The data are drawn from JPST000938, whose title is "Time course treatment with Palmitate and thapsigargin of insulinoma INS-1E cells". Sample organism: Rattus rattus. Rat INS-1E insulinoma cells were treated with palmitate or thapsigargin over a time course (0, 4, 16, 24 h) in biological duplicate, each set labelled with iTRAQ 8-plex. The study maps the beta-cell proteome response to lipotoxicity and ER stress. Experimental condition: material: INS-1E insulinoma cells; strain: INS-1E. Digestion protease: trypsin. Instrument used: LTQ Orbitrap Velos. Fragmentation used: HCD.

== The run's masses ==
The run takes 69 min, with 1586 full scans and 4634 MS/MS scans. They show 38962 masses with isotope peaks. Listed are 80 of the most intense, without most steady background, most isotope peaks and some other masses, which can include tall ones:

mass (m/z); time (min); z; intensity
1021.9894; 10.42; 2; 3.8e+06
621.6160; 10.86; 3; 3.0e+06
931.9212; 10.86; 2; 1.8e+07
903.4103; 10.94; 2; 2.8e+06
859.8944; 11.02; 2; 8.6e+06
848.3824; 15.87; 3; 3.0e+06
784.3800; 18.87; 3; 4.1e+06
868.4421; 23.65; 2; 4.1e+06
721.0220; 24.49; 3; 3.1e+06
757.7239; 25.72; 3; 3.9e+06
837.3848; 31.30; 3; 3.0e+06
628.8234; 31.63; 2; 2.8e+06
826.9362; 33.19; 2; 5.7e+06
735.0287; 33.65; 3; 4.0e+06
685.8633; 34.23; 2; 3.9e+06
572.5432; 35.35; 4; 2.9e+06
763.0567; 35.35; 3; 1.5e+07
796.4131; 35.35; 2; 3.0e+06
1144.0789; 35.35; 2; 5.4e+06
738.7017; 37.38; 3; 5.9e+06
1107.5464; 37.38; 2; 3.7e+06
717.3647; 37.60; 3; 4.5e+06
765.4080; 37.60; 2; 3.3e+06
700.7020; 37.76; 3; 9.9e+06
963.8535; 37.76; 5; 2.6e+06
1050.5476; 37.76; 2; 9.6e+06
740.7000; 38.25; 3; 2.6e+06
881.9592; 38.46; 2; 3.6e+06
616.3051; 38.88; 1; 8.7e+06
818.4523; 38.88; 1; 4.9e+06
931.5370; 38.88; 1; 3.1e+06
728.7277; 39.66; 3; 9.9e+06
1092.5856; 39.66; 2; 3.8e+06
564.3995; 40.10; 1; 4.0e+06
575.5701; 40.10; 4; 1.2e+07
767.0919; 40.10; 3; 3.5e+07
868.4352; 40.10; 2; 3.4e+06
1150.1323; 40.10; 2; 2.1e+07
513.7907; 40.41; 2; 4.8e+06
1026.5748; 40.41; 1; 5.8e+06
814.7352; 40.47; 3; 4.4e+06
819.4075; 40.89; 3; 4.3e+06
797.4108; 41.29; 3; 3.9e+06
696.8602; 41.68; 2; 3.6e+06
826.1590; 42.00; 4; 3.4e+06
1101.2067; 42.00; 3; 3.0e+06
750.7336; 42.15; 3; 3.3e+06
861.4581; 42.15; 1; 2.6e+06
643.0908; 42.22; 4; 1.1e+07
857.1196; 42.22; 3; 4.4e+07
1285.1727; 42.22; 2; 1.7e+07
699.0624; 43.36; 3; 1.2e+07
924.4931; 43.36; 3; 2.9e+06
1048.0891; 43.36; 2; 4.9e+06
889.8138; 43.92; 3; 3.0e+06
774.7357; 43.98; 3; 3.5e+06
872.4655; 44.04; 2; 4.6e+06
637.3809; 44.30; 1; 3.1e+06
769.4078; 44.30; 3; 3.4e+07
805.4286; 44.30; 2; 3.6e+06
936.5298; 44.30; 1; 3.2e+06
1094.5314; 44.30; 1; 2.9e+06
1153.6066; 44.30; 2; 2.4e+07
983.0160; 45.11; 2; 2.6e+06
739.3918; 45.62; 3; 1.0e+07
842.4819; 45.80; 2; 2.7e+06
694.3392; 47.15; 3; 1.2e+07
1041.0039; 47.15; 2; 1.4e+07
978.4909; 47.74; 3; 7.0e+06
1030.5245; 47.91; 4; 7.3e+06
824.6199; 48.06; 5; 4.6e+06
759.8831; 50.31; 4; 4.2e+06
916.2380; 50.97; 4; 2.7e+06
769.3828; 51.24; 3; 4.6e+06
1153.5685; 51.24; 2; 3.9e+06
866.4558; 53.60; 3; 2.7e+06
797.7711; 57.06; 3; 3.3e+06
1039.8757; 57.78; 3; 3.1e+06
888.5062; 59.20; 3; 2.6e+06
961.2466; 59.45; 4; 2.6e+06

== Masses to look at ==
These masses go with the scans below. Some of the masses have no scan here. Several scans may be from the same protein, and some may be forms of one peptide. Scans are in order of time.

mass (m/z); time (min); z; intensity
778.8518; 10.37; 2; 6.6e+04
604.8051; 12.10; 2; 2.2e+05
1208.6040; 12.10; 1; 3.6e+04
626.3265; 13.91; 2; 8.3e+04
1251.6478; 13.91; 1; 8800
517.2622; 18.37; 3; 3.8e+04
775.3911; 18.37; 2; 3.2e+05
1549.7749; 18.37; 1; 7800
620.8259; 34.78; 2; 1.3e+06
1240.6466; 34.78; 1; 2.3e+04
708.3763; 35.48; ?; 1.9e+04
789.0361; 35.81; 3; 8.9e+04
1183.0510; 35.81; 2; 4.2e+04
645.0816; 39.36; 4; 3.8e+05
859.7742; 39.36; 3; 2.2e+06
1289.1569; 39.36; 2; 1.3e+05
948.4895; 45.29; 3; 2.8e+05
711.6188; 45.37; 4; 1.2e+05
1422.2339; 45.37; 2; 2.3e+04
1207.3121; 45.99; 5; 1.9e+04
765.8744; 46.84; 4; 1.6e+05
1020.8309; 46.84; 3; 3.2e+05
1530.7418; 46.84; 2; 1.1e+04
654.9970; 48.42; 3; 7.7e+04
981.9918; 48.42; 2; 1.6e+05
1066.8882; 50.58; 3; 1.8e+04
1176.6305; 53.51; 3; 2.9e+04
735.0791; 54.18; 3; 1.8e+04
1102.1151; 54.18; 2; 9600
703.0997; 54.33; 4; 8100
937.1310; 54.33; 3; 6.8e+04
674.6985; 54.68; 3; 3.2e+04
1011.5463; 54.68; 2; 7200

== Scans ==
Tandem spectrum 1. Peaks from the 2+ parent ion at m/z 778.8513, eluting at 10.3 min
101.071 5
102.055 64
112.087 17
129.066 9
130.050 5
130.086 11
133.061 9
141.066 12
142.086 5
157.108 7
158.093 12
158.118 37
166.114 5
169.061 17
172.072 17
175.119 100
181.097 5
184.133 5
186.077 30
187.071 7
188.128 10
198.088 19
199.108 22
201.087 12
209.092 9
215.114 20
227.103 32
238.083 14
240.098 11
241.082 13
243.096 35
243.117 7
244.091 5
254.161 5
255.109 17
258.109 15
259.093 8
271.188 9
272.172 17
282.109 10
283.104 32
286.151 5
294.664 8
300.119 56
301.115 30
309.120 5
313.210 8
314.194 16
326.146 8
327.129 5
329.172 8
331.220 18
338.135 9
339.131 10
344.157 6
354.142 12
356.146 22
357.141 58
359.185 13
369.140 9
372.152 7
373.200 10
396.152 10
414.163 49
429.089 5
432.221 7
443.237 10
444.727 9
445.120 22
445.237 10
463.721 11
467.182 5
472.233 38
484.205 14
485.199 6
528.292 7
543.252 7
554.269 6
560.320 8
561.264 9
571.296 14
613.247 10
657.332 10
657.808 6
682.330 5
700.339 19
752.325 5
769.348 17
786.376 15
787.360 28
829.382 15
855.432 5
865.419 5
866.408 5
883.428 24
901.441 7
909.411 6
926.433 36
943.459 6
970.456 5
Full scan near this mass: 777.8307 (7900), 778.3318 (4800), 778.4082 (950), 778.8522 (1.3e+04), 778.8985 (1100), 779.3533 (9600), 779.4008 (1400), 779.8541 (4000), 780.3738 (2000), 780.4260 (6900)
Suggested sequence: (ac)-AEGGGAEPEEQERR
Match confidence: 99%
Source protein: UBX domain-containing protein 2B (Ubxn2b, P0C627, Rattus norvegicus)
Annotated peaks: 175.119 -> y(1) | 102.055 -> imm E | 357.141 -> b(4) | 300.119 -> b(3) | 414.163 -> b(5) | 472.233 -> y(7)^2+ | 926.433 -> y(7)-NH3 | 243.096 -> b(2) | 301.115 -> int. EGGG | 356.146 -> int. EPE | 700.339 -> y(5)-NH3 | 331.220 -> y(2) | 112.087 -> imm R-NH3 | 769.348 -> int. PEEQER | 172.072 -> int. GGG | 314.194 -> y(2)-NH3 | 258.109 -> int. GAE | 829.382 -> y(6)-NH3 | 571.296 -> y(4)-NH3 | 484.205 -> int. PEEQ | 158.093 -> y(1)-NH3 | 240.098 -> int. GAE-H2O | 463.721 -> y(7)-NH3^2+ | 396.152 -> b(5)-H2O | 339.131 -> b(4)-H2O | 282.109 -> b(3)-H2O | 613.247 -> int. PEEQE | 443.237 -> y(3)-NH3 | 338.135 -> int. EPE-H2O | 313.210 -> y(2)-H2O | 543.252 -> int. EQER | 157.108 -> y(1)-H2O | 943.459 -> y(7) | 657.808 -> y(12)^2+ | 485.199 -> b(6) | 101.071 -> imm Q | 244.091 -> int. EGG

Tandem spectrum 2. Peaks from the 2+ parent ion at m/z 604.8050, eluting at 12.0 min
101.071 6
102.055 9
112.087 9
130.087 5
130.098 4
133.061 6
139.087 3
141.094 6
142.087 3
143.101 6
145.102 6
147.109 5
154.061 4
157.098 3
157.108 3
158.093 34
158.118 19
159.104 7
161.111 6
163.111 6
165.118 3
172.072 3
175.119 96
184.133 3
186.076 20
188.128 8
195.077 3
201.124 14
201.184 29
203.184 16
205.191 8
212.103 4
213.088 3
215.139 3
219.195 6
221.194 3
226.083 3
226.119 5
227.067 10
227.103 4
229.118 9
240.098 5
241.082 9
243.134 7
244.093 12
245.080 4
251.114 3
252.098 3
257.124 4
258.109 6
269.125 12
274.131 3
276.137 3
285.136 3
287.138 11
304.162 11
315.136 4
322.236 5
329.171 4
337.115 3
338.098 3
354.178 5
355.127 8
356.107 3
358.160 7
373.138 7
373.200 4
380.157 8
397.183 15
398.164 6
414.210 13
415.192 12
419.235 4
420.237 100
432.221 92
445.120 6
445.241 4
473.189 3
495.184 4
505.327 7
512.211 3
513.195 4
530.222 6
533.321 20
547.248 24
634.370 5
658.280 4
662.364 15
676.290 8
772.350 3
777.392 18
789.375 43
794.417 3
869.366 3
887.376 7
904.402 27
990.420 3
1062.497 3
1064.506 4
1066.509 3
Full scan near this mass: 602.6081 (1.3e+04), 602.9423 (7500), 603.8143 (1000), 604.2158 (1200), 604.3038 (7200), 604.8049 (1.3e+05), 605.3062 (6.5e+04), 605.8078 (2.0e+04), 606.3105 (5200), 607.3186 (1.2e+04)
Suggested sequence: (itraq8)-DLEDQER
Match confidence: 90%
Source protein: DNA polymerase delta catalytic subunit (Pold1, O54747, Rattus norvegicus)
Annotated peaks: 420.237 -> b(1) | 175.119 -> y(1) | 432.221 -> y(3) | 789.375 -> y(6) | 158.093 -> y(1)-NH3 | 547.248 -> y(4) | 533.321 -> b(2) | 777.392 -> b(4) | 662.364 -> b(3) | 414.210 -> y(3)-H2O | 244.093 -> int. DQ | 415.192 -> y(3)-NH3 | 304.162 -> y(2) | 287.138 -> y(2)-NH3 | 227.067 -> int. ED-H2O | 102.055 -> imm E | 112.087 -> imm R-NH3 | 676.290 -> y(5) | 355.127 -> int. EDQ-H2O | 358.160 -> int. LED | 243.134 -> int. LE | 505.327 -> a(2) | 373.138 -> int. EDQ | 530.222 -> y(4)-NH3 | 258.109 -> int. QE | 101.071 -> imm Q | 240.098 -> int. QE-H2O | 634.370 -> a(3) | 245.080 -> int. ED | 658.280 -> y(5)-H2O | 157.108 -> y(1)-H2O | 215.139 -> int. LE-CO | 772.350 -> y(6)-NH3 | 274.131 -> y(4)^2+

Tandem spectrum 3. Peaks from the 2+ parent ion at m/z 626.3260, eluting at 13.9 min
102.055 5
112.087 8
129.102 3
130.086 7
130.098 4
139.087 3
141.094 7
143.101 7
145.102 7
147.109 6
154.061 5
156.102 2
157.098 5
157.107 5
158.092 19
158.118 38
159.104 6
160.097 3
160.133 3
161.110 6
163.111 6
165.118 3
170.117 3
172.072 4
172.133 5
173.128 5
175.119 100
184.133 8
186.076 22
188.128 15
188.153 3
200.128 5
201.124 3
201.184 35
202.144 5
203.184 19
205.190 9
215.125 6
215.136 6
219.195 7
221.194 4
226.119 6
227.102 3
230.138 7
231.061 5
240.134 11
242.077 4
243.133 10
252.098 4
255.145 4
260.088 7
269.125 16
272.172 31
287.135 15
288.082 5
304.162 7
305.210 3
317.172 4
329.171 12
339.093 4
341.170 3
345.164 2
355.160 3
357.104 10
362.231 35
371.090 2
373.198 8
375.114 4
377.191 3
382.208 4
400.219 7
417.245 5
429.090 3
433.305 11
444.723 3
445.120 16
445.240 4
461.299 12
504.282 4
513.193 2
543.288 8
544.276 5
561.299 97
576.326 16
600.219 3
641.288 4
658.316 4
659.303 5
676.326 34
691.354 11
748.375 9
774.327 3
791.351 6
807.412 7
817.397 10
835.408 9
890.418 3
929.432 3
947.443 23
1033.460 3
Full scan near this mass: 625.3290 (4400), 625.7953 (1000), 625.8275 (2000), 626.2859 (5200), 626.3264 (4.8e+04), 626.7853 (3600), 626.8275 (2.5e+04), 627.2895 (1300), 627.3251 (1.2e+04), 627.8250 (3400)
Suggested sequence: (itraq8)-GVDDGSLER
Match confidence: 99%
Source protein: DENN domain containing 5B (Dennd5b, A0A8I5ZYN4, Rattus norvegicus)
Annotated peaks: 175.119 -> y(1) | 561.299 -> y(5) | 362.231 -> b(1) | 676.326 -> y(6) | 158.092 -> y(1)-NH3 | 576.326 -> b(3) | 287.135 -> y(2)-NH3 | 461.299 -> b(2) | 691.354 -> b(4) | 433.305 -> a(2) | 243.133 -> int. LE | 817.397 -> b(6)-H2O | 748.375 -> b(5) | 835.408 -> b(6) | 112.087 -> imm R-NH3 | 543.288 -> y(5)-H2O | 304.162 -> y(2) | 400.219 -> y(3)-NH3 | 807.412 -> a(6) | 260.088 -> int. DGS | 791.351 -> y(7) | 215.136 -> int. LE-CO | 231.061 -> int. DD | 544.276 -> y(5)-NH3 | 288.082 -> int. DDG | 157.107 -> y(1)-H2O | 659.303 -> y(6)-NH3 | 173.128 -> int. SL-CO | 417.245 -> y(3) | 102.055 -> imm E | 242.077 -> int. DGS-H2O | 375.114 -> int. DDGS | 658.316 -> y(6)-H2O | 504.282 -> y(4) | 305.210 -> whole tag | 201.124 -> int. SL | 890.418 -> y(8) | 774.327 -> y(7)-NH3

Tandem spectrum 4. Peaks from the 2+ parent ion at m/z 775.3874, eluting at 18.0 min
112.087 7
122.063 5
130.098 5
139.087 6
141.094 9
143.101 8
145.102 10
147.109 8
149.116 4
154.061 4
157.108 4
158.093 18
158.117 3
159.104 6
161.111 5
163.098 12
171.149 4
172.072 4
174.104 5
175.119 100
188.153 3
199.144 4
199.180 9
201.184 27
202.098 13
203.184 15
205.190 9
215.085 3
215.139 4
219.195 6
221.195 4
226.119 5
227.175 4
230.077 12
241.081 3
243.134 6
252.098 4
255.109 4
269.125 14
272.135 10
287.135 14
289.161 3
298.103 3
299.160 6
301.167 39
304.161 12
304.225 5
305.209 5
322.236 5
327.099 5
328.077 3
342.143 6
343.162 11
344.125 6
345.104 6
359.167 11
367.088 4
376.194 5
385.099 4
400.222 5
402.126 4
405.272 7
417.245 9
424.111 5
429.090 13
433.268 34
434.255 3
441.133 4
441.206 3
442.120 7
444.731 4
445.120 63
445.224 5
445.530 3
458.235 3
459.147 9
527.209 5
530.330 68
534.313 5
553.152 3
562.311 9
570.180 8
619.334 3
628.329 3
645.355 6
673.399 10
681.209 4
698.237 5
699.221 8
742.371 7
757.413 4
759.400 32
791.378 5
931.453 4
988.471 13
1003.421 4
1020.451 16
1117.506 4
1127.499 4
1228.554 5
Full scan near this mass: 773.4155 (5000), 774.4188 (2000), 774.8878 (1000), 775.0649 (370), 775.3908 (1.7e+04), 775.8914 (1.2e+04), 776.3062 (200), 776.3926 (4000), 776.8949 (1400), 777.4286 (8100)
Suggested sequence: (itraq8)-QEGGDNDLIER
Match confidence: 99%
Source protein: Adenylosuccinate lyase (Adsl, A6HSY1, Rattus norvegicus)
Annotated peaks: 175.119 -> y(1) | 530.330 -> y(4) | 433.268 -> b(1) | 759.400 -> y(6) | 158.093 -> y(1)-NH3 | 1020.451 -> b(7) | 287.135 -> y(2)-NH3 | 988.471 -> y(9) | 304.161 -> y(2) | 230.077 -> int. GGD | 343.162 -> int. NDL | 562.311 -> b(2) | 417.245 -> y(3) | 112.087 -> imm R-NH3 | 742.371 -> y(6)-NH3 | 405.272 -> a(1) | 344.125 -> int. GGDN | 645.355 -> y(5) | 345.104 -> int. DND | 791.378 -> b(5) | 400.222 -> y(3)-NH3 | 305.209 -> whole tag | 534.313 -> a(2) | 157.108 -> y(1)-H2O | 1117.506 -> y(10) | 402.126 -> int. GDND | 931.453 -> y(8) | 1003.421 -> b(7)-NH3 | 628.329 -> y(5)-NH3 | 619.334 -> b(3)

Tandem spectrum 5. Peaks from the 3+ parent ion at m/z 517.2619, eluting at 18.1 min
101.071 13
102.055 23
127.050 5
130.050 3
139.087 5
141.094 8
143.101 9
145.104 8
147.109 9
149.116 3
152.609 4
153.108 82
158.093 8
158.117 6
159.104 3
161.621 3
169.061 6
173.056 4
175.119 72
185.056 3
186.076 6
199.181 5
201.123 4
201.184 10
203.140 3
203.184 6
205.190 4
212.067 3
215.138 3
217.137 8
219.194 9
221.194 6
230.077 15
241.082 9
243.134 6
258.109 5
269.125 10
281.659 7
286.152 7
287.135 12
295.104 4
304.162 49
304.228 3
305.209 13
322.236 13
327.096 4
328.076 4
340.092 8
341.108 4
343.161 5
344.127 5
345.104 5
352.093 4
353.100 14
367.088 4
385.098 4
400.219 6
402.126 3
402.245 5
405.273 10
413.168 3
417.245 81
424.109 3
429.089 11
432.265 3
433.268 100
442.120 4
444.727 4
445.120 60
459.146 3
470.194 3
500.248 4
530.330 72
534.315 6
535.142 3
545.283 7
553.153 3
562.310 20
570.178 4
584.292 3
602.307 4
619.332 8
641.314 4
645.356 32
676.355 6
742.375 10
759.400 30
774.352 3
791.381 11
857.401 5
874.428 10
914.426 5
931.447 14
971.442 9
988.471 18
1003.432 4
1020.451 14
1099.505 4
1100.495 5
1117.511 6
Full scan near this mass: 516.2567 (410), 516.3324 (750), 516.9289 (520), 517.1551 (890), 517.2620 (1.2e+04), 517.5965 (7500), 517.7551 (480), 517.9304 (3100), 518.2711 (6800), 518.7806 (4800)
The same neutral mass as scan 4, at another charge and at about the same time. Shared peaks include scan 4's y(2), y(3), y(4), y(5), y(6), y(8), y(9) and y(10).
Suggested sequence: (itraq8)-QEGGDNDLIER
Match confidence: 99%
Source protein: Adenylosuccinate lyase (Adsl, A6HSY1, Rattus norvegicus)
Annotated peaks: 433.268 -> b(1) | 417.245 -> y(3) | 530.330 -> y(4) | 175.119 -> y(1) | 304.162 -> y(2) | 645.356 -> y(5) | 759.400 -> y(6) | 102.055 -> imm E | 562.310 -> b(2) | 988.471 -> y(9) | 230.077 -> int. DN | 1020.451 -> b(7) | 931.447 -> y(8) | 101.071 -> imm Q | 305.209 -> whole tag | 287.135 -> y(2)-NH3 | 791.381 -> b(5) | 742.375 -> y(6)-NH3 | 405.273 -> a(1) | 874.428 -> y(7) | 971.442 -> y(9)-NH3 | 619.332 -> b(3) | 158.093 -> y(1)-NH3 | 545.283 -> b(2)-NH3 | 286.152 -> y(2)-H2O | 1117.511 -> y(10) | 676.355 -> b(4) | 243.134 -> int. IE | 534.315 -> a(2) | 400.219 -> y(3)-NH3 | 343.161 -> int. NDL | 857.401 -> y(7)-NH3 | 914.426 -> y(8)-NH3 | 1100.495 -> y(10)-NH3 | 345.104 -> int. DND | 602.307 -> b(3)-NH3 | 1003.432 -> b(7)-NH3 | 173.056 -> int. GD | 1099.505 -> y(10)-H2O | 402.126 -> int. GDND | 774.352 -> b(5)-NH3 | 215.138 -> int. IE-CO

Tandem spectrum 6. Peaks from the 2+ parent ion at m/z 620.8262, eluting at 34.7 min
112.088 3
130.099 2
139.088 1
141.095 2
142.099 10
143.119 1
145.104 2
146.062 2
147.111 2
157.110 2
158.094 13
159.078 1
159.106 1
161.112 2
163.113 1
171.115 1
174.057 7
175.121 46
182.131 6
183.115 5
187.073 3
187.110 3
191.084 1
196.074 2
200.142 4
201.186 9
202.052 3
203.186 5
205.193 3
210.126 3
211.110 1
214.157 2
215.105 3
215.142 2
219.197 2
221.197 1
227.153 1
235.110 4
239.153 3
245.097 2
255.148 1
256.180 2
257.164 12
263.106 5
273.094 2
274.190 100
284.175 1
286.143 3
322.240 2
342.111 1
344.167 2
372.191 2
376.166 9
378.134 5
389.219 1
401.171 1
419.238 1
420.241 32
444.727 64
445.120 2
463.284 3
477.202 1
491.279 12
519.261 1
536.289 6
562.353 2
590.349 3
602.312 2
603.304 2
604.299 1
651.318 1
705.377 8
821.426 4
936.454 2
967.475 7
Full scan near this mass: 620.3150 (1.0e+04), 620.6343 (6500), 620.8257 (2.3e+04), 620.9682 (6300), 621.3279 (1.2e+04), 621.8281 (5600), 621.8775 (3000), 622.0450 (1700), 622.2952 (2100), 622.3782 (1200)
Suggested sequence: (itraq8)-DAVDFDVR
Match confidence: 99%
Source protein: Brefeldin A-inhibited guanine nucleotide-exchange protein 1 (Arfgef1, D4A631, Rattus norvegicus)
Annotated peaks: 274.190 -> y(2) | 175.121 -> y(1) | 420.241 -> b(1) | 158.094 -> y(1)-NH3 | 257.164 -> y(2)-NH3 | 491.279 -> b(2) | 705.377 -> b(4) | 967.475 -> b(6) | 536.289 -> y(4) | 263.106 -> int. DF | 378.134 -> int. DFD | 235.110 -> int. DF-CO | 821.426 -> y(7) | 187.110 -> int. VD-CO | 286.143 -> int. AVD | 590.349 -> b(3) | 463.284 -> a(2) | 215.105 -> int. VD | 112.088 -> imm R-NH3 | 562.353 -> a(3) | 372.191 -> y(3)-NH3 | 157.110 -> y(1)-H2O | 256.180 -> y(2)-H2O | 143.119 -> int. AV-CO | 477.202 -> int. VDFD | 389.219 -> y(3) | 651.318 -> y(5) | 519.261 -> y(4)-NH3 | 171.115 -> int. AV

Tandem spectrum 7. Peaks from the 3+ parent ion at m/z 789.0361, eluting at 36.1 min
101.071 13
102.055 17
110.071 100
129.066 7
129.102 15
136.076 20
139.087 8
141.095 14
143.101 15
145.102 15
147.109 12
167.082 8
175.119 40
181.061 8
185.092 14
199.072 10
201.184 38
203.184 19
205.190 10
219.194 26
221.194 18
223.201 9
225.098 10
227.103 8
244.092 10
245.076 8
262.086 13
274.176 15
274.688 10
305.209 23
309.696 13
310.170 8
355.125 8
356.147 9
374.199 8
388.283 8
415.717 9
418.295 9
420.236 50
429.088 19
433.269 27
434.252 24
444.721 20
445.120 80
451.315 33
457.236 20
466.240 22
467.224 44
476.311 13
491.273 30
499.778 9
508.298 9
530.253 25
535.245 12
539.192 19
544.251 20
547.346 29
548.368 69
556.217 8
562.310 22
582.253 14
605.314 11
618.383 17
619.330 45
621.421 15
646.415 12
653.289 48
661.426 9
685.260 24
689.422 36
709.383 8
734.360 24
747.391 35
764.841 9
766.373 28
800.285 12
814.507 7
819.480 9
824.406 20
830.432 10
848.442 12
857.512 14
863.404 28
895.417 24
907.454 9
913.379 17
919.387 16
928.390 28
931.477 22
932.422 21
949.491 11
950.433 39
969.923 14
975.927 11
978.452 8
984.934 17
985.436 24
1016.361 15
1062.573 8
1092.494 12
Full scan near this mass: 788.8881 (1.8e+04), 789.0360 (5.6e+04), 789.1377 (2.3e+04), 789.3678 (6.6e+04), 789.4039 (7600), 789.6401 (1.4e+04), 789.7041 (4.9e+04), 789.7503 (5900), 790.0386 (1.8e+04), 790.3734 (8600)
Suggested sequence: (itraq8)-DAQQTTLM(ox)NM(ox)EIADYER
Match confidence: 99%
Source protein: GRIP and coiled-coil domain-containing protein 2 (Gcc2, D3ZZL9, Rattus norvegicus)
Annotated peaks: 420.236 -> b(1) | 653.289 -> y(5) | 619.330 -> b(3) | 467.224 -> y(3) | 175.119 -> y(1) | 747.391 -> b(4) | 491.273 -> b(2) | 766.373 -> y(6) | 895.417 -> y(7) | 305.209 -> whole tag | 931.477 -> b(6)-H2O | 136.076 -> imm Y | 102.055 -> imm E | 582.253 -> y(4) | 101.071 -> imm Q | 848.442 -> b(5) | 1092.494 -> y(9)-CH4SO | 949.491 -> b(6) | 830.432 -> b(5)-H2O | 978.452 -> y(8)-CH4SO | 1062.573 -> b(7)

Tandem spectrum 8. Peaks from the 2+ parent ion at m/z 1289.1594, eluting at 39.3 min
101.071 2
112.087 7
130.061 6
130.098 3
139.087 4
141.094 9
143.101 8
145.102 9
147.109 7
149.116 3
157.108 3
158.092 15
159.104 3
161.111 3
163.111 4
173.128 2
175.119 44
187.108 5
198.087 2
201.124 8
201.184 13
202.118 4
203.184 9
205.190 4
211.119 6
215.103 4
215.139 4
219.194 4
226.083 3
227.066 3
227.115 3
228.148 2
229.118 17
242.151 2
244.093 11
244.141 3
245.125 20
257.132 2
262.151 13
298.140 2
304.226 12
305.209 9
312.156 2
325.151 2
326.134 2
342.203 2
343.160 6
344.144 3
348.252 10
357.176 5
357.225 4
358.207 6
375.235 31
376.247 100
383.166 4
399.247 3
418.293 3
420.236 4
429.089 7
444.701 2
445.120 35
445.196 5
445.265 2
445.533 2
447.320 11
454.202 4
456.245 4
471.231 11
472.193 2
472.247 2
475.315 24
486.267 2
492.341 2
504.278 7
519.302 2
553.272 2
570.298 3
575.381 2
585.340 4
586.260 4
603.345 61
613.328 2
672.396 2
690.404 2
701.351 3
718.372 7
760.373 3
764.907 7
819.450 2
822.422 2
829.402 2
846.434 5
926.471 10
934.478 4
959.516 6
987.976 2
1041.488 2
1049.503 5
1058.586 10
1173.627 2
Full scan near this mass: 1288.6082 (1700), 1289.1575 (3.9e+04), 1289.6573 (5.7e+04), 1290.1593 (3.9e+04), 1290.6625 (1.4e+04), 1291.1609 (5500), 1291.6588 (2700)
Suggested sequence: (itraq8)-AVQSEDDARQDVIQDVEISR
Match confidence: 99%
Source protein: MAP kinase-activating death domain protein (Madd, O08873, Rattus norvegicus)
Annotated peaks: 376.247 -> b(1) | 603.345 -> y(5) | 175.119 -> y(1) | 375.235 -> y(3) | 475.315 -> b(2) | 245.125 -> y(2)-NH3 | 229.118 -> int. VE | 158.092 -> y(1)-NH3 | 262.151 -> y(2) | 244.093 -> int. QD | 471.231 -> int. DARQ | 447.320 -> a(2) | 1058.586 -> y(9) | 348.252 -> a(1) | 305.209 -> whole tag | 201.124 -> int. IS | 112.087 -> imm R-NH3 | 764.907 -> y(13)^2+ | 718.372 -> y(6) | 504.278 -> y(4) | 358.207 -> y(3)-NH3 | 343.160 -> int. QDV | 959.516 -> y(8) | 187.108 -> int. DV-CO | 357.176 -> int. IQD | 1049.503 -> b(7) | 846.434 -> y(7) | 357.225 -> y(3)-H2O | 585.340 -> y(5)-H2O | 456.245 -> int. QDVI | 215.103 -> int. DV | 934.478 -> b(6) | 344.144 -> int. DVE | 244.141 -> y(2)-H2O | 760.373 -> b(11)^2+ | 157.108 -> y(1)-H2O | 701.351 -> y(6)-NH3 | 242.151 -> int. IQ | 672.396 -> b(4)-H2O | 342.203 -> int. VEI | 486.267 -> y(4)-H2O | 829.402 -> y(7)-NH3 | 690.404 -> b(4) | 173.128 -> int. IS-CO | 101.071 -> imm Q | 228.148 -> int. AR | 575.381 -> a(3) | 822.422 -> y(14)^2+ | 819.450 -> b(5) | 987.976 -> b(15)^2+ | 326.134 -> int. DVE-H2O

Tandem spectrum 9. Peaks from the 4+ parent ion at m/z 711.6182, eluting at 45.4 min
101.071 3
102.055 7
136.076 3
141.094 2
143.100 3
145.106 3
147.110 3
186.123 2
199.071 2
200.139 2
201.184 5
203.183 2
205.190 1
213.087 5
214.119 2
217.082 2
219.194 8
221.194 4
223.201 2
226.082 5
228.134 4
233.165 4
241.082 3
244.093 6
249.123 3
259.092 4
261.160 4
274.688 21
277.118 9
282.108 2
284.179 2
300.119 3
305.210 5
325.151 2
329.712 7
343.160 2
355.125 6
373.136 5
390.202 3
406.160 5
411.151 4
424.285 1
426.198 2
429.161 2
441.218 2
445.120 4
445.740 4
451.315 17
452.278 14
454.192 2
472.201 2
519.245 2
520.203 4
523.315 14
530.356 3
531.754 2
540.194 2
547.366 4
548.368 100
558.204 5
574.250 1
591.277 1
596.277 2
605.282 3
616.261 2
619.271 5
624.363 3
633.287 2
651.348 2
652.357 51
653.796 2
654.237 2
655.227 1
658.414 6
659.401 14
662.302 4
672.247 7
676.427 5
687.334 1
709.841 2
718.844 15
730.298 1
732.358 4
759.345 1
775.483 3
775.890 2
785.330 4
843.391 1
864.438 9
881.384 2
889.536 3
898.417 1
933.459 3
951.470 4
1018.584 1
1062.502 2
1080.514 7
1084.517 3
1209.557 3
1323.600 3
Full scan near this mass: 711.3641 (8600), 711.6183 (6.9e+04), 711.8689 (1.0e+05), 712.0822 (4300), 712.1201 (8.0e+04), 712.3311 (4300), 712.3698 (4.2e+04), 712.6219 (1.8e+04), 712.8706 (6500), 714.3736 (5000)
Suggested sequence: (itraq8)-FAEPDSEENILFEENVQPK(itraq8)
Match confidence: 99%
Source protein: Son of sevenless homolog 1 (Drosophila) (Sos1, A6H9Q3, Rattus norvegicus)
Annotated peaks: 548.368 -> y(2) | 652.357 -> b(3) | 274.688 -> y(2)^2+ | 451.315 -> y(1) | 659.401 -> y(3)-NH3 | 452.278 -> b(1) | 523.315 -> b(2) | 864.438 -> b(5) | 277.118 -> int. FE | 672.247 -> int. PDSEEN | 102.055 -> imm E | 1080.514 -> b(7) | 355.125 -> int. EEN-H2O | 658.414 -> y(3)-H2O | 244.093 -> int. EN | 305.210 -> whole tag | 373.136 -> int. EEN | 226.082 -> int. EN-H2O | 558.204 -> int. PDSEE | 406.160 -> int. FEE | 676.427 -> y(3) | 213.087 -> int. PD | 228.134 -> int. NI | 259.092 -> int. EE | 261.160 -> int. LF | 520.203 -> int. FEEN | 951.470 -> b(6) | 233.165 -> int. LF-CO | 1209.557 -> b(8) | 101.071 -> imm Q | 241.082 -> int. EE-H2O | 1323.600 -> b(9) | 775.483 -> y(4) | 249.123 -> int. FE-CO | 624.363 -> a(3) | 390.202 -> int. LFE | 889.536 -> y(5) | 933.459 -> b(6)-H2O | 530.356 -> y(2)-H2O | 300.119 -> int. PDS | 186.123 -> int. NV-CO | 200.139 -> int. NI-CO | 429.161 -> int. EPDS | 325.151 -> int. ENV-H2O | 199.071 -> int. SE-H2O | 472.201 -> int. EENV | 343.160 -> int. ENV | 282.108 -> int. PDS-H2O | 1062.502 -> b(7)-H2O | 519.245 -> int. LFEE | 214.119 -> int. NV | 217.082 -> int. SE | 1018.584 -> y(6) | 424.285 -> a(1)

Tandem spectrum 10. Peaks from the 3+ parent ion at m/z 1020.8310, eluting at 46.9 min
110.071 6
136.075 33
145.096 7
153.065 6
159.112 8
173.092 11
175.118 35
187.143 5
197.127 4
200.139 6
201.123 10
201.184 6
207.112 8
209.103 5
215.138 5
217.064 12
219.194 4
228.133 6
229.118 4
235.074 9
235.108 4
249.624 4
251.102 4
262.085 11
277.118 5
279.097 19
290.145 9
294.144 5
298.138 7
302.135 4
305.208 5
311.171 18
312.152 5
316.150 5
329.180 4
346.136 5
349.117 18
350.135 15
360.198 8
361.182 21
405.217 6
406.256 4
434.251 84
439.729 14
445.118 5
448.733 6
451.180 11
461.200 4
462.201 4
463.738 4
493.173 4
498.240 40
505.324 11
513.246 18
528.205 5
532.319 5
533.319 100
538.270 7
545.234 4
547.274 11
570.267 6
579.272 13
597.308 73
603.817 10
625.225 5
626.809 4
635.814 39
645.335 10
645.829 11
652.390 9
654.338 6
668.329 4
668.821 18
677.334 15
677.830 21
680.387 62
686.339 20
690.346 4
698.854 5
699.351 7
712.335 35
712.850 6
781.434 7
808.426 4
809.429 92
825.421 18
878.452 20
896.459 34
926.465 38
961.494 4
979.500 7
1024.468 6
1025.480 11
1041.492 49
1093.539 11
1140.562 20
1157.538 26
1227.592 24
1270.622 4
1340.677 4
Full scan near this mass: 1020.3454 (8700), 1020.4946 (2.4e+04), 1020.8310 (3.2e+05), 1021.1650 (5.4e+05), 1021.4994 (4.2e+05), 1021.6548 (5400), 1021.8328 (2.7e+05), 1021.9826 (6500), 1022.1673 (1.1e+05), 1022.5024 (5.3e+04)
Suggested sequence: (itraq8)-EVFESM(ox)NLTAYDLSVDTLDVHADR
Match confidence: 99%
Source protein: AMP deaminase 2 (Ampd2, Q02356, Rattus norvegicus)
Annotated peaks: 533.319 -> b(2) | 809.429 -> b(4) | 434.251 -> b(1) | 597.308 -> y(5) | 680.387 -> b(3) | 1041.492 -> y(9) | 498.240 -> y(4) | 926.465 -> y(8) | 175.118 -> y(1) | 712.335 -> y(6) | 896.459 -> b(5) | 136.075 -> imm Y | 1157.538 -> b(7) | 1227.592 -> y(11) | 361.182 -> y(3) | 878.452 -> b(5)-H2O | 1140.562 -> y(10) | 279.097 -> int. YD | 825.421 -> y(7) | 349.117 -> int. SM(ox)N | 311.171 -> int. NLT-H2O | 350.135 -> int. AYD | 217.064 -> int. SM(ox)-H2O | 505.324 -> a(2) | 173.092 -> int. TA | 262.085 -> int. M(ox)N | 451.180 -> int. TAYD | 1093.539 -> b(7)-CH4SO | 1025.480 -> b(6)-H2O | 201.123 -> int. LS | 652.390 -> a(3) | 235.074 -> int. SM(ox) | 290.145 -> y(2) | 207.112 -> int. AY-CO | 298.138 -> int. DLS-H2O | 145.096 -> int. TA-CO | 781.434 -> a(4) | 979.500 -> b(6)-CH4SO | 110.071 -> imm H | 200.139 -> int. NL-CO | 228.133 -> int. NL | 1024.468 -> y(9)-NH3 | 215.138 -> int. LT | 277.118 -> int. FE | 316.150 -> int. DLS | 187.143 -> int. LT-CO | 305.208 -> whole tag | 209.103 -> int. HA | 251.102 -> int. YD-CO | 462.201 -> int. SM(ox)NL | 406.256 -> a(1) | 329.180 -> int. NLT | 1340.677 -> y(12) | 1270.622 -> b(8) | 229.118 -> int. DL | 235.108 -> int. AY | 463.738 -> y(8)^2+ | 197.127 -> int. LT-H2O | 302.135 -> int. SVD | 249.624 -> y(4)^2+

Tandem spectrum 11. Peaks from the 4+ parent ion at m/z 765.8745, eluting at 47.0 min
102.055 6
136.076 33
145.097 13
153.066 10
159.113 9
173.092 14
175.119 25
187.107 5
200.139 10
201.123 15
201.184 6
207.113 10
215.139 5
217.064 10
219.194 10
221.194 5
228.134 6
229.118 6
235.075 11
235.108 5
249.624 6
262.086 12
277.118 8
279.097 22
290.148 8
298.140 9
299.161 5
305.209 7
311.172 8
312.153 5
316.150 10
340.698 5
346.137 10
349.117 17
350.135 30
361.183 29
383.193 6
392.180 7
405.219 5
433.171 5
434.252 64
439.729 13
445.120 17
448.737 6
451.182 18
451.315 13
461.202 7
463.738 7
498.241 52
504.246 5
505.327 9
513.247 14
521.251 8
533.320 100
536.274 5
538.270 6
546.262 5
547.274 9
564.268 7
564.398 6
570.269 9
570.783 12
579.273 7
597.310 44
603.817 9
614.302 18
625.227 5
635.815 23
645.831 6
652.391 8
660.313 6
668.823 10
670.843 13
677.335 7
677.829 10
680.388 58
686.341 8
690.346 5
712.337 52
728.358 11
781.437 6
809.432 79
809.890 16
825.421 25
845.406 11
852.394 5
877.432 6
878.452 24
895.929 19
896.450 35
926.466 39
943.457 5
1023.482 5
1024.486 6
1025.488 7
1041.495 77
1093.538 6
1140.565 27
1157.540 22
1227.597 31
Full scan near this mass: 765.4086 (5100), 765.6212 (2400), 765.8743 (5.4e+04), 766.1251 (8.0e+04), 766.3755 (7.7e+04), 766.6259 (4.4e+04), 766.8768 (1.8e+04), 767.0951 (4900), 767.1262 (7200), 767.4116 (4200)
Same neutral mass as scan 10, at another charge and at about the same time. Recurring here: that scan's y(5), y(6), y(7), y(8), y(8)^2+, y(9), y(10) and y(11).
Suggested sequence: (itraq8)-EVFESM(ox)NLTAYDLSVDTLDVHADR
Match confidence: 99%
Source protein: AMP deaminase 2 (Ampd2, Q02356, Rattus norvegicus)
Annotated peaks: 533.320 -> b(2) | 809.432 -> b(4) | 1041.495 -> y(9) | 434.252 -> b(1) | 680.388 -> b(3) | 712.337 -> y(6) | 498.241 -> y(4) | 597.310 -> y(5) | 926.466 -> y(8) | 136.076 -> imm Y | 1227.597 -> y(11) | 350.135 -> int. AYD | 361.183 -> y(3) | 1140.565 -> y(10) | 175.119 -> y(1) | 825.421 -> y(7) | 878.452 -> b(5)-H2O | 279.097 -> int. YD | 1157.540 -> b(7) | 895.929 -> y(16)^2+ | 614.302 -> y(11)^2+ | 451.182 -> int. TAYD | 349.117 -> int. SM(ox)N | 809.890 -> y(14)^2+ | 201.123 -> int. LS | 173.092 -> int. TA | 670.843 -> y(12)^2+ | 145.097 -> int. TA-CO | 570.783 -> y(10)^2+ | 262.086 -> int. M(ox)N | 845.406 -> y(15)^2+ | 235.075 -> int. SM(ox) | 728.358 -> y(13)^2+ | 200.139 -> int. NL-CO | 217.064 -> int. SM(ox)-H2O | 207.113 -> int. AY-CO | 316.150 -> int. DLS | 298.140 -> int. DLS-H2O | 505.327 -> a(2) | 159.113 -> int. SV-CO | 521.251 -> y(9)^2+ | 652.391 -> a(3) | 290.148 -> y(2) | 277.118 -> int. FE | 305.209 -> whole tag | 463.738 -> y(8)^2+ | 392.180 -> int. YDL | 1025.488 -> b(6)-H2O | 228.134 -> int. NL | 229.118 -> int. DL | 102.055 -> imm E | 1093.538 -> b(7)-CH4SO | 249.624 -> y(4)^2+ | 781.437 -> a(4) | 1024.486 -> y(9)-H2O iso1 | 299.161 -> y(5)^2+ | 215.139 -> int. LT | 187.107 -> int. SV | 235.108 -> int. AY | 1023.482 -> y(9)-H2O

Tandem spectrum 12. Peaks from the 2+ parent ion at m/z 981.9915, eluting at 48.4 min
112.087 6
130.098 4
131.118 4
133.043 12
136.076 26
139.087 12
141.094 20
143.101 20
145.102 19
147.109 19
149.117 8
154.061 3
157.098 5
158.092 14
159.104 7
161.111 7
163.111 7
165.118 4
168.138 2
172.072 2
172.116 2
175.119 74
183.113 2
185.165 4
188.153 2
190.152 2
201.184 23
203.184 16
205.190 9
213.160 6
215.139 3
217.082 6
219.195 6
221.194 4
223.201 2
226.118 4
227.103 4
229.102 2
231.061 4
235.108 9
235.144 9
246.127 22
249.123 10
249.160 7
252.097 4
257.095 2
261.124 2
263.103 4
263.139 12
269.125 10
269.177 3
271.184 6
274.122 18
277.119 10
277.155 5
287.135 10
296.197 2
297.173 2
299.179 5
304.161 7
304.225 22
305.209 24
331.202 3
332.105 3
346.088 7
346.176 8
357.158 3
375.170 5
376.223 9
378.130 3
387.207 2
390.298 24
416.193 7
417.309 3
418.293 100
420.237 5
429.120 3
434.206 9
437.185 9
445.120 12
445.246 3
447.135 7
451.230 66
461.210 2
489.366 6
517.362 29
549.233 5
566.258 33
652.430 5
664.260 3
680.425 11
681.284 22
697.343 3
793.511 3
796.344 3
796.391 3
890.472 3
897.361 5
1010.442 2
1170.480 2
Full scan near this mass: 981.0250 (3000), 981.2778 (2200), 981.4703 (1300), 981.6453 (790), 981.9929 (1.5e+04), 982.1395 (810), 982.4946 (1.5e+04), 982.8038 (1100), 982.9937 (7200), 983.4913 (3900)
Suggested sequence: (itraq8)-IVYLC(cam)ITDDDFER
Match confidence: 99%
Source protein: Vesicle-associated membrane protein 7 (Vamp7, Q9JHW5, Rattus norvegicus)
Annotated peaks: 418.293 -> b(1) | 175.119 -> y(1) | 451.230 -> y(3) | 566.258 -> y(4) | 517.362 -> b(2) | 136.076 -> imm Y | 390.298 -> a(1) | 305.209 -> whole tag | 681.284 -> y(5) | 246.127 -> int. LC(cam)-CO | 274.122 -> int. LC(cam) | 158.092 -> y(1)-NH3 | 133.043 -> imm C(cam) | 263.139 -> int. VY | 680.425 -> b(3) | 249.123 -> int. FE-CO | 287.135 -> y(2)-NH3 | 277.119 -> int. FE | 376.223 -> int. VYL | 235.144 -> int. VY-CO | 235.108 -> int. DF-CO | 437.185 -> int. YLC(cam) | 434.206 -> y(3)-NH3 | 447.135 -> int. TDDD | 249.160 -> int. YL-CO | 346.088 -> int. DDD | 304.161 -> y(2) | 489.366 -> a(2) | 112.087 -> imm R-NH3 | 217.082 -> int. TD | 277.155 -> int. YL | 652.430 -> a(3) | 549.233 -> y(4)-NH3 | 375.170 -> int. C(cam)IT | 897.361 -> y(7) | 263.103 -> int. DF | 231.061 -> int. DD | 215.139 -> int. IT | 332.105 -> int. TDD | 357.158 -> int. C(cam)IT-H2O | 793.511 -> b(4) | 378.130 -> int. DDF | 664.260 -> y(5)-NH3 | 387.207 -> int. LC(cam)I | 1010.442 -> y(8) | 1170.480 -> y(9)

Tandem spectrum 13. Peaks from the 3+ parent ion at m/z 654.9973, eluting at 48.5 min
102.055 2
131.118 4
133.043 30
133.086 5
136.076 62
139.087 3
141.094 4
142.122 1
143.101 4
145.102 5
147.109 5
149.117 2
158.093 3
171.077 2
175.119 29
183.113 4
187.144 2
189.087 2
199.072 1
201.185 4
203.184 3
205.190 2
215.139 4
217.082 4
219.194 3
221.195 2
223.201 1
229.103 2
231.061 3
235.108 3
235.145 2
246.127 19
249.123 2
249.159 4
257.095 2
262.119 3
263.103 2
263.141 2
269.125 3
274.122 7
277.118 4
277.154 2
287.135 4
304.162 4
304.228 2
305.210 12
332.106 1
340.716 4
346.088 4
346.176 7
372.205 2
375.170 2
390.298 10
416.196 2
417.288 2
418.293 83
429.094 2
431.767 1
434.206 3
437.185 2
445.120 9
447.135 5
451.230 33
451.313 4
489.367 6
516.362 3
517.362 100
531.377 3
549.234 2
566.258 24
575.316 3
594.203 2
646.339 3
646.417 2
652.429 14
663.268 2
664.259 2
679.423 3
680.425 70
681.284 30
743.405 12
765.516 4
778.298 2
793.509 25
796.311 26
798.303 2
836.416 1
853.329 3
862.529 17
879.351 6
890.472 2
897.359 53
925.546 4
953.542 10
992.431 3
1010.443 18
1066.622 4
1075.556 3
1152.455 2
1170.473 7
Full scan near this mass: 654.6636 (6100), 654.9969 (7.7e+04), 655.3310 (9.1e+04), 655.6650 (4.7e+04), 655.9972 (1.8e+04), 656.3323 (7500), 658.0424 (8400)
The same neutral mass as scan 12, in a different charge state and at about the same time. Recurring here: scan 12's y(1), y(2), y(3), y(4), y(5), y(7), y(8) and y(9).
Suggested sequence: (itraq8)-IVYLC(cam)ITDDDFER
Match confidence: 99%
Source protein: Vesicle-associated membrane protein 7 (Vamp7, Q9JHW5, Rattus norvegicus)
Annotated peaks: 517.362 -> b(2) | 418.293 -> b(1) | 680.425 -> b(3) | 136.076 -> imm Y | 897.359 -> y(7) | 451.230 -> y(3) | 681.284 -> y(5) | 133.043 -> imm C(cam) | 175.119 -> y(1) | 796.311 -> y(6) | 793.509 -> b(4) | 566.258 -> y(4) | 246.127 -> int. LC(cam)-CO | 1010.443 -> y(8) | 652.429 -> a(3) | 305.210 -> whole tag | 390.298 -> a(1) | 953.542 -> b(5) | 274.122 -> int. LC(cam) | 1170.473 -> y(9) | 489.367 -> a(2) | 879.351 -> y(7)-H2O | 447.135 -> int. TDDD | 765.516 -> a(4) | 217.082 -> int. TD | 304.162 -> y(2) | 346.088 -> int. DDD | 925.546 -> a(5) | 215.139 -> int. IT | 1066.622 -> b(6) | 287.135 -> y(2)-NH3 | 249.159 -> int. YL-CO | 277.118 -> int. FE | 434.206 -> y(3)-NH3 | 158.093 -> y(1)-NH3 | 235.108 -> int. DF-CO | 992.431 -> y(8)-H2O | 231.061 -> int. DD | 375.170 -> int. C(cam)IT | 549.234 -> y(4)-NH3 | 778.298 -> y(6)-H2O | 189.087 -> int. TD-CO | 249.123 -> int. FE-CO | 1152.455 -> y(9)-H2O | 277.154 -> int. YL | 663.268 -> y(5)-H2O | 235.145 -> int. VY-CO | 102.055 -> imm E | 437.185 -> int. YLC(cam) | 187.144 -> int. IT-CO | 263.141 -> int. VY | 664.259 -> y(5)-NH3 | 263.103 -> int. DF | 332.106 -> int. TDD | 199.072 -> int. TD-H2O

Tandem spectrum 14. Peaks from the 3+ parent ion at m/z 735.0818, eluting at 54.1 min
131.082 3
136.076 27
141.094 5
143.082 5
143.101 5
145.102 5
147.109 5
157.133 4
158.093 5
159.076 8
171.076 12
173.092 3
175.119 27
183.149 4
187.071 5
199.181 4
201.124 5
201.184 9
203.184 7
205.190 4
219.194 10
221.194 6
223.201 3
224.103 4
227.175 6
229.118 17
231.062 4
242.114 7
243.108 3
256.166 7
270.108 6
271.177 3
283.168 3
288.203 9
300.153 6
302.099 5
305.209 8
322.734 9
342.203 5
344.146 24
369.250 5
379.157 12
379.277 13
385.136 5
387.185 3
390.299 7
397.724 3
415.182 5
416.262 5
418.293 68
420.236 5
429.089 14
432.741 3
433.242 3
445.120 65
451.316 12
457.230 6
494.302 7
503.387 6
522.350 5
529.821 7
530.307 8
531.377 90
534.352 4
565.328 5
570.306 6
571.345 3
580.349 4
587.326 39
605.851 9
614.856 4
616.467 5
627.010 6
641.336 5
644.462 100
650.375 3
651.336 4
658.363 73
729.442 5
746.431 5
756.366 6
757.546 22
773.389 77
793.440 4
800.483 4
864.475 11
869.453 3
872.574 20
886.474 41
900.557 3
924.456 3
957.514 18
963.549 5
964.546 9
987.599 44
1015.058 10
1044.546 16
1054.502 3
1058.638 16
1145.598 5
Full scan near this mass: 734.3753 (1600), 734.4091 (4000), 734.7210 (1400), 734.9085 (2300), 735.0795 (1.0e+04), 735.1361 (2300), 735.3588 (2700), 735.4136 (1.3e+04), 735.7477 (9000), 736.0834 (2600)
Suggested sequence: (itraq8)-LLILDDATSALDAGNQLR
Match confidence: 99%
Source protein: Antigen peptide transporter 1 (Tap1, P36370, Rattus norvegicus)
Annotated peaks: 644.462 -> b(3) | 531.377 -> b(2) | 773.389 -> y(7) | 658.363 -> y(6) | 418.293 -> b(1) | 987.599 -> b(6) | 886.474 -> y(8) | 587.326 -> y(5) | 175.119 -> y(1) | 344.146 -> int. LDD | 757.546 -> b(4) | 872.574 -> b(5) | 957.514 -> y(9) | 229.118 -> int. LD | 1058.638 -> b(7) | 1044.546 -> y(10) | 288.203 -> y(2) | 305.209 -> whole tag | 530.307 -> y(4) | 159.076 -> int. SA | 390.299 -> a(1) | 457.230 -> int. ILDD | 300.153 -> int. ALD | 227.175 -> int. LI | 756.366 -> y(7)-NH3 | 503.387 -> a(2) | 570.306 -> y(5)-NH3 | 641.336 -> y(6)-NH3 | 616.467 -> a(3) | 187.071 -> int. DA | 416.262 -> y(3) | 201.124 -> int. LD-CO | 158.093 -> y(1)-NH3 | 1145.598 -> y(11) | 415.182 -> int. LDDA | 342.203 -> int. ILD | 302.099 -> int. DDA | 199.181 -> int. LI-CO | 231.062 -> int. DD | 869.453 -> y(8)-NH3 | 387.185 -> int. SALD | 131.082 -> int. SA-CO | 243.108 -> int. NQ | 271.177 -> y(2)-NH3 | 173.092 -> int. AT

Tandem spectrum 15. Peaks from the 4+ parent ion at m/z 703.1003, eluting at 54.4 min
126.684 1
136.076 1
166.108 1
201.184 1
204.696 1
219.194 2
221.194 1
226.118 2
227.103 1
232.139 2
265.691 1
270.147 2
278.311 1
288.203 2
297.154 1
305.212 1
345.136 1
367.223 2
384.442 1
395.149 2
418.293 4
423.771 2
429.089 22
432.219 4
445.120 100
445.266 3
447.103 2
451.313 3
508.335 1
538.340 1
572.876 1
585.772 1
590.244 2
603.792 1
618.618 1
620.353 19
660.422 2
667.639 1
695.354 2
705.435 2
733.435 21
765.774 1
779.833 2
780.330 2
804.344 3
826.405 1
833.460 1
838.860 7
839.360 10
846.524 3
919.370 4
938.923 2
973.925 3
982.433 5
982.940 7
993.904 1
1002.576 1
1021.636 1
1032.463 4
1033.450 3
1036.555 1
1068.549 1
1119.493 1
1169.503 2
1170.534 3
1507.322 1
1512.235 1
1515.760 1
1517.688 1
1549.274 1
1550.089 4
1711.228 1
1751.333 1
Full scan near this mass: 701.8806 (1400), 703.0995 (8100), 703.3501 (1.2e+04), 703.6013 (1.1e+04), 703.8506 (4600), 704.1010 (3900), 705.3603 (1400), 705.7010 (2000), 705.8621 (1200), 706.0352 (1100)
Suggested sequence: (itraq8)-ISDLISSITQDYHLDEQDAEGR
Match confidence: 99%
Source protein: Keratinocyte differentiation factor 1 (Kdf1, Q6AY88, Rattus norvegicus) (or a close relative)
Annotated peaks: 733.435 -> b(4) | 620.353 -> b(3) | 839.360 -> y(14)^2+ iso1 | 982.940 -> y(17)^2+ iso1 | 838.860 -> y(14)^2+ | 982.433 -> y(17)^2+ | 418.293 -> b(1) | 1032.463 -> y(9) | 919.370 -> y(8) | 432.219 -> y(4) | 973.925 -> y(17)-NH3^2+ | 846.524 -> b(5) | 804.344 -> y(7) | 1033.450 -> y(9) iso1 | 232.139 -> y(2) | 1169.503 -> y(10) | 938.923 -> y(16)^2+ | 705.435 -> a(4) | 136.076 -> imm Y | 345.136 -> int. TQD | 305.212 -> whole tag | 1002.576 -> b(7)-H2O

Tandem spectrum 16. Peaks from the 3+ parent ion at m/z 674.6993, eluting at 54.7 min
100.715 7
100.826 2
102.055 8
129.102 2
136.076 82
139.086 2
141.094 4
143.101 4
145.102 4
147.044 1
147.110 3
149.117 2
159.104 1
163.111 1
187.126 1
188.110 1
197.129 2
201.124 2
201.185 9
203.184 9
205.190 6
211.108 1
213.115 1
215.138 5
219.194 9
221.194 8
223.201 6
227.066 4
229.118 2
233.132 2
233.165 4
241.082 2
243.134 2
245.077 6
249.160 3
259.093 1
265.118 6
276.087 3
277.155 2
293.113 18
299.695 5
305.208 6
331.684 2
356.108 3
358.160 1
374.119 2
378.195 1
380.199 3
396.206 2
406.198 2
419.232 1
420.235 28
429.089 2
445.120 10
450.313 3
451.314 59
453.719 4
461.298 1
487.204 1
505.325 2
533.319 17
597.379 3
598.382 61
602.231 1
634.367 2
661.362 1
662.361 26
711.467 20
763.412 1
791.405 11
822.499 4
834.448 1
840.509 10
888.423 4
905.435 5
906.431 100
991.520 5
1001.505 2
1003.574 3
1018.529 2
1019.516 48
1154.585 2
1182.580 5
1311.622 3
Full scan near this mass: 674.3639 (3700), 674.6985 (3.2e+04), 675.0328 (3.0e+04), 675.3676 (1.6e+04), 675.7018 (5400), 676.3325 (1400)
Suggested sequence: (itraq8)-DLEEDLYELFK(itraq8)
Match confidence: 99%
Source protein: Phosphatidylinositol 4-kinase type 2-alpha (Pi4k2a, Q99M64, Rattus norvegicus)
Annotated peaks: 906.431 -> b(5) | 136.076 -> imm Y | 598.382 -> y(2) | 451.314 -> y(1) | 1019.516 -> b(6) | 420.235 -> b(1) | 662.361 -> b(3) | 711.467 -> y(3) | 293.113 -> int. YE | 533.319 -> b(2) | 791.405 -> b(4) | 840.509 -> y(4) | 102.055 -> imm E | 265.118 -> int. YE-CO | 245.077 -> int. ED | 305.208 -> whole tag | 1182.580 -> b(7) | 299.695 -> y(2)^2+ | 215.138 -> int. LE-CO | 991.520 -> a(6) | 888.423 -> b(5)-H2O | 227.066 -> int. ED-H2O | 822.499 -> y(4)-H2O | 1311.622 -> b(8) | 1003.574 -> y(5) | 356.108 -> int. EED-H2O | 249.160 -> int. LY-CO | 243.134 -> int. LE | 634.367 -> a(3) | 1001.505 -> b(6)-H2O | 406.198 -> int. LYE | 1154.585 -> a(7) | 505.325 -> a(2) | 277.155 -> int. LY | 374.119 -> int. EED | 241.082 -> int. EE-H2O | 201.124 -> int. DL-CO | 229.118 -> int. DL | 763.412 -> a(4) | 487.204 -> int. LEED | 358.160 -> int. EDL | 259.093 -> int. EE

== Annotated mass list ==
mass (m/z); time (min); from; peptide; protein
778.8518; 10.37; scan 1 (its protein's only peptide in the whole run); (ac)-AEGGGAEPEEQERR; Ubxn2b (rests on one peptide)
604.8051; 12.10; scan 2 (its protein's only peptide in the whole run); (itraq8)-DLEDQER; Pold1 (rests on one peptide)
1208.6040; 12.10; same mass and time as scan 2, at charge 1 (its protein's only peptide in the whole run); (itraq8)-DLEDQER; Pold1 (rests on one peptide)
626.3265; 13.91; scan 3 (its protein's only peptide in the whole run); (itraq8)-GVDDGSLER; Dennd5b (rests on one peptide)
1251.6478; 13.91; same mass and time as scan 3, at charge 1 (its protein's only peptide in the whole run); (itraq8)-GVDDGSLER; Dennd5b (rests on one peptide)
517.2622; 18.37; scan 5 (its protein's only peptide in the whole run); (itraq8)-QEGGDNDLIER; Adsl (rests on one peptide)
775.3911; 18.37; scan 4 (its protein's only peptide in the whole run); (itraq8)-QEGGDNDLIER; Adsl (rests on one peptide)
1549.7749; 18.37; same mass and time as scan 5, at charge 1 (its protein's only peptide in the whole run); (itraq8)-QEGGDNDLIER; Adsl (rests on one peptide)
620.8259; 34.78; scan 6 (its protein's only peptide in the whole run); (itraq8)-DAVDFDVR; Arfgef1 (rests on one peptide)
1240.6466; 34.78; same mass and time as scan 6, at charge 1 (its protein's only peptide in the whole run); (itraq8)-DAVDFDVR; Arfgef1 (rests on one peptide)
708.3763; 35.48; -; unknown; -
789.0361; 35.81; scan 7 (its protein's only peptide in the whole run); (itraq8)-DAQQTTLM(ox)NM(ox)EIADYER; Gcc2 (rests on one peptide)
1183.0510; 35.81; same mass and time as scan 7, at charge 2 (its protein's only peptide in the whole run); (itraq8)-DAQQTTLM(ox)NM(ox)EIADYER; Gcc2 (rests on one peptide)
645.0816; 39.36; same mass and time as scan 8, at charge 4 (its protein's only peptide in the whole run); (itraq8)-AVQSEDDARQDVIQDVEISR; Madd (rests on one peptide)
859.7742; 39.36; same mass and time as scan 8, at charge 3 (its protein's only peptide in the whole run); (itraq8)-AVQSEDDARQDVIQDVEISR; Madd (rests on one peptide)
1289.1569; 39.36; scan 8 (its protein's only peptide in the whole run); (itraq8)-AVQSEDDARQDVIQDVEISR; Madd (rests on one peptide)
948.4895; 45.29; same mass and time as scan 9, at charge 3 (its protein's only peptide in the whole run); (itraq8)-FAEPDSEENILFEENVQPK(itraq8); Sos1 (rests on one peptide)
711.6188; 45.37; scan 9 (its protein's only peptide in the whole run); (itraq8)-FAEPDSEENILFEENVQPK(itraq8); Sos1 (rests on one peptide)
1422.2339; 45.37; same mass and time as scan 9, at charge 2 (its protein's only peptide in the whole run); (itraq8)-FAEPDSEENILFEENVQPK(itraq8); Sos1 (rests on one peptide)
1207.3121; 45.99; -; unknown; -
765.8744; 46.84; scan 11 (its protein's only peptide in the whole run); (itraq8)-EVFESM(ox)NLTAYDLSVDTLDVHADR; Ampd2 (rests on one peptide)
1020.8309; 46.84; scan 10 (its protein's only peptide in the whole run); (itraq8)-EVFESM(ox)NLTAYDLSVDTLDVHADR; Ampd2 (rests on one peptide)
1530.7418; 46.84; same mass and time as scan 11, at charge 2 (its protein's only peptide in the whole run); (itraq8)-EVFESM(ox)NLTAYDLSVDTLDVHADR; Ampd2 (rests on one peptide)
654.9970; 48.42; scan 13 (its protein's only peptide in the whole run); (itraq8)-IVYLC(cam)ITDDDFER; Vamp7 (rests on one peptide)
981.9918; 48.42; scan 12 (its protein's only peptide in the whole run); (itraq8)-IVYLC(cam)ITDDDFER; Vamp7 (rests on one peptide)
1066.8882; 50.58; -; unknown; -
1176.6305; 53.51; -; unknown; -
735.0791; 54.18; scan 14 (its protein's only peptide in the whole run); (itraq8)-LLILDDATSALDAGNQLR; Tap1 (rests on one peptide)
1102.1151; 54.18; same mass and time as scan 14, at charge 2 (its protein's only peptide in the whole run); (itraq8)-LLILDDATSALDAGNQLR; Tap1 (rests on one peptide)
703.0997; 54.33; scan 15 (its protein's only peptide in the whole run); (itraq8)-ISDLISSITQDYHLDEQDAEGR; Kdf1 (or a close relative) (rests on one peptide)
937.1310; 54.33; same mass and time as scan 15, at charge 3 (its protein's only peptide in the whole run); (itraq8)-ISDLISSITQDYHLDEQDAEGR; Kdf1 (or a close relative) (rests on one peptide)
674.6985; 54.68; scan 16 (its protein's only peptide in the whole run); (itraq8)-DLEEDLYELFK(itraq8); Pi4k2a (rests on one peptide)
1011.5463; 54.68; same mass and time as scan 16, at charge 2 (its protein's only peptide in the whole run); (itraq8)-DLEEDLYELFK(itraq8); Pi4k2a (rests on one peptide)